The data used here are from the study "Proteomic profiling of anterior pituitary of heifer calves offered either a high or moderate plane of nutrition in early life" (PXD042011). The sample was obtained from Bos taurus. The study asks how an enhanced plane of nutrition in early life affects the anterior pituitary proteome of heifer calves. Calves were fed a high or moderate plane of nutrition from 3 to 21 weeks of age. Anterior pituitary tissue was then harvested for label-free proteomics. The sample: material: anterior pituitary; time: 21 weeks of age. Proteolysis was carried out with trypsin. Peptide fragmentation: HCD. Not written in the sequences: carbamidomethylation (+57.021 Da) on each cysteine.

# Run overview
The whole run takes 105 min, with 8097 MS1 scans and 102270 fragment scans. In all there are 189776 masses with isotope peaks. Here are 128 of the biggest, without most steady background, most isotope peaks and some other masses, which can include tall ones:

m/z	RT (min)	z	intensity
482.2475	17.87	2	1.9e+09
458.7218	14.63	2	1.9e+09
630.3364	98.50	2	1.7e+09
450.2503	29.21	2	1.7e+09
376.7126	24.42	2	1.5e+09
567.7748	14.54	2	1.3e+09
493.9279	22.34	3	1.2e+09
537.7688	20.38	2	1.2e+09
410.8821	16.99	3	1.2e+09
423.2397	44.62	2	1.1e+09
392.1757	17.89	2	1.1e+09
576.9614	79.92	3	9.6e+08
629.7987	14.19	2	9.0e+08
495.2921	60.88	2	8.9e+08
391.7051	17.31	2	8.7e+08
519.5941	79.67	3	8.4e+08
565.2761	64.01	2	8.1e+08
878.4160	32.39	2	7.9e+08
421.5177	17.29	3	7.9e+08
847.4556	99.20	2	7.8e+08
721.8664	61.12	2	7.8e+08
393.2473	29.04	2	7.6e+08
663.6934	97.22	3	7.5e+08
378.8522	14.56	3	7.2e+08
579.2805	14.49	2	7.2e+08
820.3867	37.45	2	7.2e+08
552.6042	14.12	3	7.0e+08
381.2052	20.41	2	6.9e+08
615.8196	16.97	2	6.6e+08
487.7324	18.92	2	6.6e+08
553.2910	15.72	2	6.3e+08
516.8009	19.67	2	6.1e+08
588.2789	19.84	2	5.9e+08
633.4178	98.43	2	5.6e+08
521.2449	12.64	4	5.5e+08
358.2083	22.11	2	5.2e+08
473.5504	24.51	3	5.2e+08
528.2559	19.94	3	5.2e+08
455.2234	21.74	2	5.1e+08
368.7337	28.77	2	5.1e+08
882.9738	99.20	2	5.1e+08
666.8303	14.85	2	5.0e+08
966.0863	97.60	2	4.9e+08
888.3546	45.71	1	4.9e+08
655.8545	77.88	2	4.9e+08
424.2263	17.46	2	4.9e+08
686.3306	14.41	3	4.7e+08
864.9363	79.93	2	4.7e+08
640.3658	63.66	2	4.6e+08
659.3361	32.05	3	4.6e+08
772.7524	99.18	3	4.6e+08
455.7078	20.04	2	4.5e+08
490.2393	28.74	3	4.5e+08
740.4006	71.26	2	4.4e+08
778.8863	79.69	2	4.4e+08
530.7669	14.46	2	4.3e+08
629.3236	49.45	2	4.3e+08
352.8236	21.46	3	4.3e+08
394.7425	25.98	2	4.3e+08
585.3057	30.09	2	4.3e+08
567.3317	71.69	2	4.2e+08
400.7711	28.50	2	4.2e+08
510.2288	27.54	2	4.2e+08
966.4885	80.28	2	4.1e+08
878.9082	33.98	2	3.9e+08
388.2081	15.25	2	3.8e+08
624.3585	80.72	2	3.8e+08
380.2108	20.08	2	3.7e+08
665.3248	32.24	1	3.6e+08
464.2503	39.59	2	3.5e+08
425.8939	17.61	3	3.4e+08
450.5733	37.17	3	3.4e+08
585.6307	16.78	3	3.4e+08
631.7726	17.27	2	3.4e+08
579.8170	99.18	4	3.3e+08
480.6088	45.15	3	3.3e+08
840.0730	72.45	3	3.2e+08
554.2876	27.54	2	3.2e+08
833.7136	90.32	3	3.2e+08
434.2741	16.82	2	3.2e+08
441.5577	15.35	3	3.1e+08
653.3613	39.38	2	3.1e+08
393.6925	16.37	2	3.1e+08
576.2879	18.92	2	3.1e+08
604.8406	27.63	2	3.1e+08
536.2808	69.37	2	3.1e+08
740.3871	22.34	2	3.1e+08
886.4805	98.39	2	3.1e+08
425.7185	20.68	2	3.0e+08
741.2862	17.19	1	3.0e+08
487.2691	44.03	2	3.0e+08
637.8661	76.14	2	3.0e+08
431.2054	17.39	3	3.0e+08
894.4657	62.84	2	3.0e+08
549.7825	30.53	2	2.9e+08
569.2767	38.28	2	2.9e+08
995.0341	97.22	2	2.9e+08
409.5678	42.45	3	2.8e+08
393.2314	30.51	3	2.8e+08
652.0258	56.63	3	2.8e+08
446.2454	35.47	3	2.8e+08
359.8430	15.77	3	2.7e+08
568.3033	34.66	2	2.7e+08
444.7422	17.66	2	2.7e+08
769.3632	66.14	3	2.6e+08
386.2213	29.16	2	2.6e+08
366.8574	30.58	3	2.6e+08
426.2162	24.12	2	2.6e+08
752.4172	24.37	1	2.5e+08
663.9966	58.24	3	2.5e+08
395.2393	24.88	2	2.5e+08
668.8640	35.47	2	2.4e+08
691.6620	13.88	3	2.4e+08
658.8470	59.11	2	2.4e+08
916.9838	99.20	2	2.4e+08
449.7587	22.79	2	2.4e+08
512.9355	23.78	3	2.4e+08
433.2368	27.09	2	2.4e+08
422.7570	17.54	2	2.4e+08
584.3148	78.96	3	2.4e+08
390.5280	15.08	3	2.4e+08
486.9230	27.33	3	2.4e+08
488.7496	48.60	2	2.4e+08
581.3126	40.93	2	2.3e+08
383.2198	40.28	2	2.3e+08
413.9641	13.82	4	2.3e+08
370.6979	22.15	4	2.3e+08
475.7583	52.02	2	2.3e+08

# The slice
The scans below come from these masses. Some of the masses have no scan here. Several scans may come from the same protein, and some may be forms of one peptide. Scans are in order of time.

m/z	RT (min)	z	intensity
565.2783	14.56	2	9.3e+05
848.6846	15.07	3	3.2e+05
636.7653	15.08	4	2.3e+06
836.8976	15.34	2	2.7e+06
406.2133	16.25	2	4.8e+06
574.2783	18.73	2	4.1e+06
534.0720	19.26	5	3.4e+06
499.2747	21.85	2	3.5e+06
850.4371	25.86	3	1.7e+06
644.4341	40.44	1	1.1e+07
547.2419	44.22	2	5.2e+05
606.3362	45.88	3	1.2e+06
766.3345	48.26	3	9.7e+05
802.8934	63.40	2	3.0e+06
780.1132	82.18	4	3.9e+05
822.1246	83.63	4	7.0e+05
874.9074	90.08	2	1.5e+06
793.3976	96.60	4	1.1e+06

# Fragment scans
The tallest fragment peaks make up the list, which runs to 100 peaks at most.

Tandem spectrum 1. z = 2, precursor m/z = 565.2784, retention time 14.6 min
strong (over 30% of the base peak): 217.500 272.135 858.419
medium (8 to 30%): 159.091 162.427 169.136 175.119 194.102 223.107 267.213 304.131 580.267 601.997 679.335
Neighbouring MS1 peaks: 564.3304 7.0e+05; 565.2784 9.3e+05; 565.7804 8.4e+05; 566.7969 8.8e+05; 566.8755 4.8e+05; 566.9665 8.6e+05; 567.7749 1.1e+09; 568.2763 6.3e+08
Explained peaks:
175.12 → y_1
858.42 → y_8
272.14 → b_2
159.09 → imm(W)
Peptide: RDPGAGQSWR (about even, 60%)
Source protein: C-type mannose receptor 2 (MRC2, A0A3Q1M5H7), if the peptide is right

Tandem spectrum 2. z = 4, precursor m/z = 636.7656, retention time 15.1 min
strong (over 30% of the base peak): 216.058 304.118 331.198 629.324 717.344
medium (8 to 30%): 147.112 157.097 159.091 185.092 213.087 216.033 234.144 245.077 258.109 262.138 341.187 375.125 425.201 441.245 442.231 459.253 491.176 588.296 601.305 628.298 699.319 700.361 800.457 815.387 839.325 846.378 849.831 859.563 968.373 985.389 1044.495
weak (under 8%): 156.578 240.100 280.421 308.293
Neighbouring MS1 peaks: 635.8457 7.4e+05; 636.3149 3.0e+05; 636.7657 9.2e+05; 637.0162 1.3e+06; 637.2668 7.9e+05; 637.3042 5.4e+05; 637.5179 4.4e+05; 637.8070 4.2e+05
Explained peaks:
147.11 → y_1
234.14 → y_2
331.20 → y_3
459.25 → y_4
588.30 → y_5
717.34 → y_6
846.38 → y_7
839.33 → b_7
968.37 → b_8
849.83 → b_14++
157.10 → y_3-H2O++
441.25 → y_4-H2O
442.23 → y_4-NH3
699.32 → y_6-H2O
185.09 → int. PS
245.08 → int. DE
258.11 → int. EQ
159.09 → imm(W)
Peptide: HRADEDDEKEWGDDEEEQPSK (highly likely, 90%)
Source protein: Spliceosome associated factor 3, U4/U6 recycling protein (SART3, A0ABI0NTJ2)
Likely also present: QTTQDAPEEVR (2+), giving y_5 629.32, y_6 700.36, y_7 815.39, y_9 1044.50

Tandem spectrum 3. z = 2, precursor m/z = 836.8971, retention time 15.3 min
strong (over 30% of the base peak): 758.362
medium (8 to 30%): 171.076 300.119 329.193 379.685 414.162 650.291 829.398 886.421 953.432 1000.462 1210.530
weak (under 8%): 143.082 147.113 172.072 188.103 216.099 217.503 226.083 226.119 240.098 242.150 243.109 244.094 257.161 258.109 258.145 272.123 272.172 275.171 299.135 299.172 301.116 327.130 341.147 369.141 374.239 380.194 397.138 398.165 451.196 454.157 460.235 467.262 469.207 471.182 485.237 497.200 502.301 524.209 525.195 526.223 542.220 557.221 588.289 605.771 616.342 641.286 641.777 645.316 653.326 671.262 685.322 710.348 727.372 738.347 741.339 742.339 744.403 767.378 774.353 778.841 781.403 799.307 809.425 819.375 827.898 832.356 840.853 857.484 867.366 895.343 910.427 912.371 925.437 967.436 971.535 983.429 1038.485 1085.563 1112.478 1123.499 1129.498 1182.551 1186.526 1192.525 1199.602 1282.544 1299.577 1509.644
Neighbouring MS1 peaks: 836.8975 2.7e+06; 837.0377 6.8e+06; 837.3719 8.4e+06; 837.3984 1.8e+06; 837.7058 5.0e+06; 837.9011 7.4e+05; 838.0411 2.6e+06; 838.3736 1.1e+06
Explained peaks:
147.11 → y_1
275.17 → y_2
374.24 → y_3
502.30 → y_4
616.34 → y_5
744.40 → y_6
857.48 → y_7
971.54 → y_8
1085.56 → y_9
1199.60 → y_10
216.10 → b_2
1299.58 → b_11
257.16 → y_2-H2O
258.15 → y_2-NH3
727.37 → y_6-NH3
327.13 → b_3-H2O
912.37 → b_8-NH3
1282.54 → b_11-NH3
1509.64 → b_13-NH3
188.10 → a_2
827.90 → prec-H2O++
Peptide: QSEENNNLQNQVQK (highly likely, 90%)
Source protein: Paternally expressed 10 (PEG10, A0AAA9TQR4)

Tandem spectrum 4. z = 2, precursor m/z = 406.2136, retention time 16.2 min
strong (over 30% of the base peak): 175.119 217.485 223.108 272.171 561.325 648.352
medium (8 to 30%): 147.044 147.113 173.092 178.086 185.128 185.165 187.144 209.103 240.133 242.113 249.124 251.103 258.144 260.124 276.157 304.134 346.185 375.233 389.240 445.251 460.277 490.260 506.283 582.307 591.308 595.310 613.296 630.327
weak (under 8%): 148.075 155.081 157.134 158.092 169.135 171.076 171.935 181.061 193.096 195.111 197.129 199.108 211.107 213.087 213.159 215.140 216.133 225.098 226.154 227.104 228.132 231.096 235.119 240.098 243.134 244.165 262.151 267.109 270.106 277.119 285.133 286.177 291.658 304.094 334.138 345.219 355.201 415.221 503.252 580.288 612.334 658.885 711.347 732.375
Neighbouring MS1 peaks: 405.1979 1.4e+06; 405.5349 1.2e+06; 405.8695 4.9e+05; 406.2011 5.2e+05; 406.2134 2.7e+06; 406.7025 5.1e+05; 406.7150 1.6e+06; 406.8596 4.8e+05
Explained peaks:
147.11 → y_1
276.16 → y_2
389.24 → y_3
460.28 → y_4
561.33 → y_5
648.35 → y_6
251.10 → b_2
258.14 → y_2-H2O
334.14 → b_3-H2O
223.11 → a_2
242.11 → int. STA-H2O
260.12 → int. STA
286.18 → int. TAL
415.22 → int. TALE
Peptide: YSTALEK (almost certain, 99%)
Source protein: Spliceosome associated factor 3, U4/U6 recycling protein (SART3, A0ABI0NTJ2)

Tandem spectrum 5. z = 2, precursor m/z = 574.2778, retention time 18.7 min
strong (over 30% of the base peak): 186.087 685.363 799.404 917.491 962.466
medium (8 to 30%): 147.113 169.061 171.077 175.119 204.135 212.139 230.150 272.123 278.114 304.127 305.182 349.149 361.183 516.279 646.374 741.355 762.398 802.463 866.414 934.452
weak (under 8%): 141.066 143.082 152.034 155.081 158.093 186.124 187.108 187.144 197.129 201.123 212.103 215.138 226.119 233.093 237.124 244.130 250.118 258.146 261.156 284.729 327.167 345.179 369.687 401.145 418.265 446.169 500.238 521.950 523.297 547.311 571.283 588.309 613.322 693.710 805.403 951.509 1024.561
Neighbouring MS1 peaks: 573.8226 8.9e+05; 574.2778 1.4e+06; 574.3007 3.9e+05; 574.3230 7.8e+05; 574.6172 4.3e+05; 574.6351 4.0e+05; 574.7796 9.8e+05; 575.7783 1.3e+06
Explained peaks:
175.12 → y_1
361.18 → y_3
588.31 → y_5
685.36 → y_6
799.40 → y_7
962.47 → y_8
186.09 → b_2
349.15 → b_3
571.28 → y_5-NH3
169.06 → b_2-NH3
446.17 → b_4-NH3
158.09 → a_2
212.10 → int. NP
250.12 → int. YN-CO
278.11 → int. YN
Peptide: GQYNPNLGER (almost certain, 99%)
Source protein: Paternally expressed 10 (PEG10, A0AAA9TQR4)

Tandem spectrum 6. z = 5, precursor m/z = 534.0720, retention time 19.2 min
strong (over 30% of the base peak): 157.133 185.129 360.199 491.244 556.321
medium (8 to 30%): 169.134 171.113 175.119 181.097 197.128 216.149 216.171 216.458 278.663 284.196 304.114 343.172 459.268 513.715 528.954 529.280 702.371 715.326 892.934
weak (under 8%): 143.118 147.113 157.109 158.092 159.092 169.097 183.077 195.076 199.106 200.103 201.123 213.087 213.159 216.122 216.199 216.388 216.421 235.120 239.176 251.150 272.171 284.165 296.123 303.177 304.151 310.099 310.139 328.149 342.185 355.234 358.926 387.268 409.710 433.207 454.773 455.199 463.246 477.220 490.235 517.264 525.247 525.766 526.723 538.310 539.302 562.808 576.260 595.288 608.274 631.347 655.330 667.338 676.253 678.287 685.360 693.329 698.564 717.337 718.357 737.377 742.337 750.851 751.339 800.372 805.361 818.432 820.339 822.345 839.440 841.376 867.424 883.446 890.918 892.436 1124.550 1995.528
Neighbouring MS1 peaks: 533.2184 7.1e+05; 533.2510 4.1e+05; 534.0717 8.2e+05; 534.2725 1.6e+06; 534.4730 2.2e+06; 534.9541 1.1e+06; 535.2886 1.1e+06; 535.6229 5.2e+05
Explained peaks:
175.12 → y_1
303.18 → y_3
360.20 → y_4
459.27 → y_5
556.32 → y_6
278.66 → y_6++
685.36 → y_7
883.45 → y_9
693.33 → y_19+++
185.13 → b_2
284.20 → b_3
355.23 → b_4
892.44 → b_16++
595.29 → b_16+++
157.11 → y_1-H2O
158.09 → y_1-NH3
342.19 → y_4-H2O
343.17 → y_4-NH3
539.30 → y_6-NH3
157.13 → a_2
667.34 → prec++++
143.12 → int. VA-CO
169.10 → int. AP
169.13 → int. PV-CO
171.11 → int. VA
181.10 → int. PT-H2O
197.13 → int. PV
199.11 → int. PT
213.09 → int. DP
213.16 → int. LV
235.12 → int. PH
310.14 → int. PTE-H2O
328.15 → int. PTE
892.93 → b_16++ isotope
Peptide: ALVAPHVNNHHNHQVDPTEPVGGAR (highly likely, 90%)
Source protein: Paternally expressed 10 (PEG10, A0AAA9TQR4)

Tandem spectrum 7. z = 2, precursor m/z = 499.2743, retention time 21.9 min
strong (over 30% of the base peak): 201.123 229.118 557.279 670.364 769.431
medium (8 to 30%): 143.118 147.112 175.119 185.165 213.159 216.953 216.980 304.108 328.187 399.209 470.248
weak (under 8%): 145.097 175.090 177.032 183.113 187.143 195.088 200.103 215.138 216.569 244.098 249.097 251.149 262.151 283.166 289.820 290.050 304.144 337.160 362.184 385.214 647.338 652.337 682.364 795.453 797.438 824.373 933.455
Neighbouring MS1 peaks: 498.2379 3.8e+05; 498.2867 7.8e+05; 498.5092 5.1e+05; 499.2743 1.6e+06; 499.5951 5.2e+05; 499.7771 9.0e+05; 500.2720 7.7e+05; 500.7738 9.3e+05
Explained peaks:
175.12 → y_1
262.15 → y_2
399.21 → y_3
470.25 → y_4
557.28 → y_5
670.36 → y_6
769.43 → y_7
229.12 → b_2
328.19 → b_3
201.12 → a_2
185.17 → int. LV-CO
213.16 → int. LV
Peptide: DLVLSAHSR (almost certain, 99%)
Source protein: Spliceosome associated factor 3, U4/U6 recycling protein (SART3, A0ABI0NTJ2)

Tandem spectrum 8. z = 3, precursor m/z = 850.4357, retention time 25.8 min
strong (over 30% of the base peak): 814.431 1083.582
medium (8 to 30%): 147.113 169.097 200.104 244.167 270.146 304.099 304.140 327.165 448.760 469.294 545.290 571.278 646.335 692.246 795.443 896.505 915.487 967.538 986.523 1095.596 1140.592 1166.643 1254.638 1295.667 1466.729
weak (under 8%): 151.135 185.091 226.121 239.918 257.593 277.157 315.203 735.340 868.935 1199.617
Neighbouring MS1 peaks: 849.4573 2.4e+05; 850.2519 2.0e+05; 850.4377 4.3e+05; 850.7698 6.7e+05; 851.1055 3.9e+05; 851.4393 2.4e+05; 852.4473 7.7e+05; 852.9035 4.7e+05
Explained peaks:
147.11 → y_1
244.17 → y_2
315.20 → y_3
545.29 → y_5
646.34 → y_6
814.43 → y_8
915.49 → y_9
986.52 → y_10
1083.58 → y_11
1140.59 → y_12
1254.64 → y_13
469.29 → b_4
795.44 → b_8
896.51 → b_9
448.76 → b_9++
967.54 → b_10
1095.60 → b_11
1166.64 → b_12
1295.67 → b_13
1466.73 → b_15
868.94 → y_18-H2O++
169.10 → int. PA
185.09 → int. PS
200.10 → int. AQ
226.12 → int. GPA
270.15 → int. PAT
571.28 → int. PATTEA
Peptide: ALQRPSAATAQAENGPATPATTEAPK (almost certain, 99%)
Source protein: Spliceosome associated factor 3, U4/U6 recycling protein (SART3, A0ABI0NTJ2)

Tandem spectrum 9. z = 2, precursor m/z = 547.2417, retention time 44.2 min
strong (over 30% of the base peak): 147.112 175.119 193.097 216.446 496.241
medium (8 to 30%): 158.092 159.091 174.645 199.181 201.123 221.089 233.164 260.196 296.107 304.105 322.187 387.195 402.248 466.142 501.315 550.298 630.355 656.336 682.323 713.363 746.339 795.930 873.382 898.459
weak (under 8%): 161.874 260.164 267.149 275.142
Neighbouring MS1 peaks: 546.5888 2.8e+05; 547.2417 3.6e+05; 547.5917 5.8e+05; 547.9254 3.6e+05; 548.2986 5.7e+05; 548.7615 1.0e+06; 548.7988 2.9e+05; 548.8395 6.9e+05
Explained peaks:
175.12 → y_1
322.19 → y_2
550.30 → y_4
713.36 → y_5
873.38 → y_6
221.09 → b_2
158.09 → y_1-NH3
193.10 → a_2
Peptide: GYCYVEFR (almost certain, 99%)
Source protein: Spliceosome associated factor 3, U4/U6 recycling protein (SART3, A0ABI0NTJ2)
Likely also present: IRQEEIEIEVVQR (3+), giving y_3 402.25, y_4 501.32, y_5 630.36, b_5 656.34, b_7 898.46

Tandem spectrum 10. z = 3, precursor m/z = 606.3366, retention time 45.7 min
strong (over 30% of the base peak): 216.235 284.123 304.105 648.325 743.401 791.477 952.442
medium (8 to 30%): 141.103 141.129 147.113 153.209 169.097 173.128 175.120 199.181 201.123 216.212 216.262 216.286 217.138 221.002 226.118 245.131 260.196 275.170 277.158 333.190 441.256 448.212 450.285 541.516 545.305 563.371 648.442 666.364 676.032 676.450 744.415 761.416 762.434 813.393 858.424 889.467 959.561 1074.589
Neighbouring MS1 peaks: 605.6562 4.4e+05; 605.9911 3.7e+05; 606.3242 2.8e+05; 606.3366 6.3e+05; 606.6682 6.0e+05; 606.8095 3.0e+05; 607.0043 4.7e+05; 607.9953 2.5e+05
Explained peaks:
147.11 → y_1
275.17 → y_3
545.31 → y_6
743.40 → y_8
858.42 → y_9
450.29 → b_4
563.37 → b_5
676.45 → b_6
791.48 → b_7
959.56 → b_9
1074.59 → b_10
284.12 → int. DPA
Peptide: PRPVILDPADPTGNVAGK (almost certain, 99%)
Source protein: 2'-5' oligoadenylate synthase (OAS1Y, F1MV66)

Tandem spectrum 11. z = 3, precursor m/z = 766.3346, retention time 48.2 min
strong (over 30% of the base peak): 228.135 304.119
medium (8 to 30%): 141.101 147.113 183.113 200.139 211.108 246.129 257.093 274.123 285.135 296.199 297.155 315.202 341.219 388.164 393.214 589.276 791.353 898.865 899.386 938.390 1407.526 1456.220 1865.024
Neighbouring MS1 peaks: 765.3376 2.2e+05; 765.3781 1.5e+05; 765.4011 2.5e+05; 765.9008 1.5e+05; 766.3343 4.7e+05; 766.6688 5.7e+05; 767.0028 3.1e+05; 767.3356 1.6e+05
Explained peaks:
147.11 → y_1
315.20 → y_3
589.28 → y_5
938.39 → y_8
898.87 → y_16++
228.14 → b_2
341.22 → b_3
211.11 → b_2-NH3
200.14 → a_2
274.12 → int. LC
388.16 → int. NLC
Peptide: LNLCLYCGNGGHYADNCPAK (highly likely, 90%)
Source protein: Paternally expressed 10 (PEG10, A0AAA9TQR4)

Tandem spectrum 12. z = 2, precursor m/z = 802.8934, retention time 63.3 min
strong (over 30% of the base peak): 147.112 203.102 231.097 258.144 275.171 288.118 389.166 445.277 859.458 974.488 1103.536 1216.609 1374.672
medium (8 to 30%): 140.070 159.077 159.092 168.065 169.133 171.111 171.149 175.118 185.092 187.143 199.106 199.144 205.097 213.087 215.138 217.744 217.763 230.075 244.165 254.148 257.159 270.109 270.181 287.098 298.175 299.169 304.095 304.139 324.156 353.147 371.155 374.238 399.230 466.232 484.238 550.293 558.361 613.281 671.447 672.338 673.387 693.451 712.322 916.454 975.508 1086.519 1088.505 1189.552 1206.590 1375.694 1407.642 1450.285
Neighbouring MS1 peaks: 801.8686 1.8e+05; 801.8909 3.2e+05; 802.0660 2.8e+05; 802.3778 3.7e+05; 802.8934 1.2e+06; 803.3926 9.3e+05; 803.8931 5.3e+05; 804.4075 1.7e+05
Explained peaks:
147.11 → y_1
275.17 → y_2
374.24 → y_3
445.28 → y_4
558.36 → y_5
673.39 → y_6
859.46 → y_7
974.49 → y_8
1103.54 → y_9
1216.61 → y_10
1374.67 → y_12
231.10 → b_2
288.12 → b_3
389.17 → b_4
257.16 → y_2-H2O
258.14 → y_2-NH3
1086.52 → y_9-NH3
213.09 → b_2-H2O
270.11 → b_3-H2O
371.16 → b_4-H2O
484.24 → b_5-H2O
613.28 → b_6-H2O
203.10 → a_2
159.08 → int. GT
171.11 → int. AV
187.14 → int. TL-CO
215.14 → int. TL
299.17 → int. AVQ
159.09 → imm(W)
Peptide: TEGTLEDWDIAVQK (almost certain, 99%)
Source protein: Spliceosome associated factor 3, U4/U6 recycling protein (SART3, A0ABI0NTJ2)

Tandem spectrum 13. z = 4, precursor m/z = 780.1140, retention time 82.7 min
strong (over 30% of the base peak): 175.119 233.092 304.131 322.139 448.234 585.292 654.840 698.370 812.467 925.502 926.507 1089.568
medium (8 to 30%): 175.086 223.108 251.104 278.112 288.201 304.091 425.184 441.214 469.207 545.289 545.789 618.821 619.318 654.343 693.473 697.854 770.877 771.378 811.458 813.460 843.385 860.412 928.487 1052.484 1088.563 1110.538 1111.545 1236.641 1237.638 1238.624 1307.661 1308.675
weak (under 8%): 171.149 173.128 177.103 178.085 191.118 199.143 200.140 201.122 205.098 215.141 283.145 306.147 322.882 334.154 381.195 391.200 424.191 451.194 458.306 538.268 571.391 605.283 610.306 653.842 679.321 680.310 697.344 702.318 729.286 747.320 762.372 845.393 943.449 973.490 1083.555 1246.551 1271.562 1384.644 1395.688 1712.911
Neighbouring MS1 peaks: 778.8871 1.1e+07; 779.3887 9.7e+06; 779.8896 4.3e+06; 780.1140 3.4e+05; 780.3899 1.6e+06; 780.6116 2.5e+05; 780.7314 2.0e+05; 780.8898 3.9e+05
Explained peaks: -
Peptide: no confident match

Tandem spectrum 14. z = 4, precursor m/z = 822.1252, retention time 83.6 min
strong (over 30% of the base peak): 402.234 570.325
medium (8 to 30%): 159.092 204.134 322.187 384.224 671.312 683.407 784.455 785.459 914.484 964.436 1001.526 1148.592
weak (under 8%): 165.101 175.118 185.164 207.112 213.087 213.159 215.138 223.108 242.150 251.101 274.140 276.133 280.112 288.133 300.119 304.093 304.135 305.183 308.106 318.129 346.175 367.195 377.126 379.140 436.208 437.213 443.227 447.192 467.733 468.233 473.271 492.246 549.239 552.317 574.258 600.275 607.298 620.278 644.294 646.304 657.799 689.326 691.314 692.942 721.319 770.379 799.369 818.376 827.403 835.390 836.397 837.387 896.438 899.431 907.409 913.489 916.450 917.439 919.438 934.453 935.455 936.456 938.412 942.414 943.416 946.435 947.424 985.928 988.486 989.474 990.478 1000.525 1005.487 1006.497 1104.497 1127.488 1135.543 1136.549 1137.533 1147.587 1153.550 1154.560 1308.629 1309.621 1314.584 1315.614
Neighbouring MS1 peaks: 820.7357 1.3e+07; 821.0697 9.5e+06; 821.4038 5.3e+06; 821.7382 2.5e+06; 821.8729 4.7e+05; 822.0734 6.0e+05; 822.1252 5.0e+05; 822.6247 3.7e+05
Explained peaks:
175.12 → y_1
322.19 → y_2
437.21 → y_3
600.28 → y_4
799.37 → y_6
946.44 → y_7
942.41 → y_15++
985.93 → y_16++
574.26 → b_5
671.31 → b_6
770.38 → b_7
827.40 → b_8
657.80 → b_12++
1104.50 → b_20++
644.29 → y_10-H2O++
938.41 → b_17-NH3++
159.09 → imm(W)
Peptide: KWDGSPVGSWDVSPQEHSDLMFQAYDFR via the M+1 peak (highly likely, 90%)
Source protein: 2'-5' oligoadenylate synthase (OAS1Y, F1MV66)

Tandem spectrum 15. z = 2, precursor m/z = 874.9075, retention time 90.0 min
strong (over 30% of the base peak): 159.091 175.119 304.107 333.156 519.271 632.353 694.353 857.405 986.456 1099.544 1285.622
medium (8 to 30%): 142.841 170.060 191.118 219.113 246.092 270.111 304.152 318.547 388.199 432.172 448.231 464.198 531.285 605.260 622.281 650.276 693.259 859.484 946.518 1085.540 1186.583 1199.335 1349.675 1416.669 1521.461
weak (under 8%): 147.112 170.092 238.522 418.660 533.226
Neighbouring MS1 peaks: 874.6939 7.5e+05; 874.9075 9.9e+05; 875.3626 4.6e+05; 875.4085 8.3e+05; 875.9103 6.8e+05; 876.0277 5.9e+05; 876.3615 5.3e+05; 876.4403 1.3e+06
Explained peaks:
175.12 → y_1
531.29 → y_4
694.35 → y_5
986.46 → y_7
1099.54 → y_8
1285.62 → y_9
1416.67 → y_10
219.11 → b_2
333.16 → b_3
464.20 → b_4
650.28 → b_5
191.12 → a_2
622.28 → a_5
246.09 → int. NM
432.17 → int. NMW
159.09 → imm(W)
Peptide: FANMWLEYYNLER (almost certain, 99%)
Source protein: Spliceosome associated factor 3, U4/U6 recycling protein (SART3, A0ABI0NTJ2)

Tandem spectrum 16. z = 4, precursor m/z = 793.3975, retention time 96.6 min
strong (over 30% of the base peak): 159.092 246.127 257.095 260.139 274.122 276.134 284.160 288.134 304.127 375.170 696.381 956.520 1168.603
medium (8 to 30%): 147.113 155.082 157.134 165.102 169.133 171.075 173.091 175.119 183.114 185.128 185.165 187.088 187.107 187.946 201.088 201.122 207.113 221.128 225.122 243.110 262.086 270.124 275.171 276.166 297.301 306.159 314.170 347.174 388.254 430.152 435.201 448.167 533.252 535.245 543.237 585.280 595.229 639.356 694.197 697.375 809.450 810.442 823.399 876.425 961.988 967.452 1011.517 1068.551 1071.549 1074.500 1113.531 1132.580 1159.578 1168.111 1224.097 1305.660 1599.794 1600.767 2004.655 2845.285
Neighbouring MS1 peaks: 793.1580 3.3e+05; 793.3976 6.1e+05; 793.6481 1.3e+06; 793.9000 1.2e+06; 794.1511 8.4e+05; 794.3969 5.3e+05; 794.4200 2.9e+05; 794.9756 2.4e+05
Explained peaks:
147.11 → y_1
275.17 → y_2
388.25 → y_3
639.36 → y_5
696.38 → y_6
809.45 → y_7
956.52 → y_8
1071.55 → y_9
1599.79 → y_14
961.99 → y_17++
1011.52 → y_18++
1132.58 → y_20++
1168.11 → y_21++
1305.66 → y_23++
274.12 → b_2
375.17 → b_3
1159.58 → y_21-NH3++
543.24 → b_4-H2O
246.13 → a_2
347.17 → a_3
314.17 → int. AEL
430.15 → int. CTW-H2O
435.20 → int. TWF
448.17 → int. CTW
533.25 → int. WFQA
595.23 → int. CTWF
159.09 → imm(W)
1168.60 → y_21++ isotope
Peptide: ICTWFQAELVSVHSQAELDFLGHNLQK (almost certain, 99%)
Source protein: C-type mannose receptor 2 (MRC2, A0A3Q1M5H7)

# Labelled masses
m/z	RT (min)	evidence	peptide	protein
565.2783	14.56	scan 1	RDPGAGQSWR (uncertain)	MRC2, if the peptide is right
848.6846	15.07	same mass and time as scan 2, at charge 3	HRADEDDEKEWGDDEEEQPSK	SART3
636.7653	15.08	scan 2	HRADEDDEKEWGDDEEEQPSK	SART3
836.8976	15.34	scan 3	QSEENNNLQNQVQK	PEG10
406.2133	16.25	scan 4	YSTALEK	SART3
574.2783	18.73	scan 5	GQYNPNLGER	PEG10
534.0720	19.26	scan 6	ALVAPHVNNHHNHQVDPTEPVGGAR	PEG10
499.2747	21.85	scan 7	DLVLSAHSR	SART3
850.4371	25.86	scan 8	ALQRPSAATAQAENGPATPATTEAPK	SART3
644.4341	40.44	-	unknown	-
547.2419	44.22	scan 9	GYCYVEFR	SART3
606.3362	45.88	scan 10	PRPVILDPADPTGNVAGK	OAS1Y
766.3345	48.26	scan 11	LNLCLYCGNGGHYADNCPAK	PEG10
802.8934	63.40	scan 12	TEGTLEDWDIAVQK	SART3
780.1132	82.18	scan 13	unknown	-
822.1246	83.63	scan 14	KWDGSPVGSWDVSPQEHSDLMFQAYDFR via the M+1 peak	OAS1Y
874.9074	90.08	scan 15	FANMWLEYYNLER	SART3
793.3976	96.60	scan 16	ICTWFQAELVSVHSQAELDFLGHNLQK	MRC2

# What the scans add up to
- Scans 2, 4, 7, 8, 9, 12 and 15: 7 peptides of Spliceosome associated factor 3, U4/U6 recycling protein (SART3, A0ABI0NTJ2). These scans cover residues 362-370, 507-519, 555-568, 623-643, 747-754, 794-800 and 919-944 of its 965 residues.
- Scans 3, 5, 6 and 11: 4 peptides of Paternally expressed 10 (PEG10, A0AAA9TQR4). These scans cover residues 73-82, 101-114, 334-358 and 372-391 of its 787 residues.
- Scans 10 and 14: 2 peptides of 2'-5' oligoadenylate synthase (OAS1Y, F1MV66). These scans cover residues 294-311 and 334-361 of its 389 residues.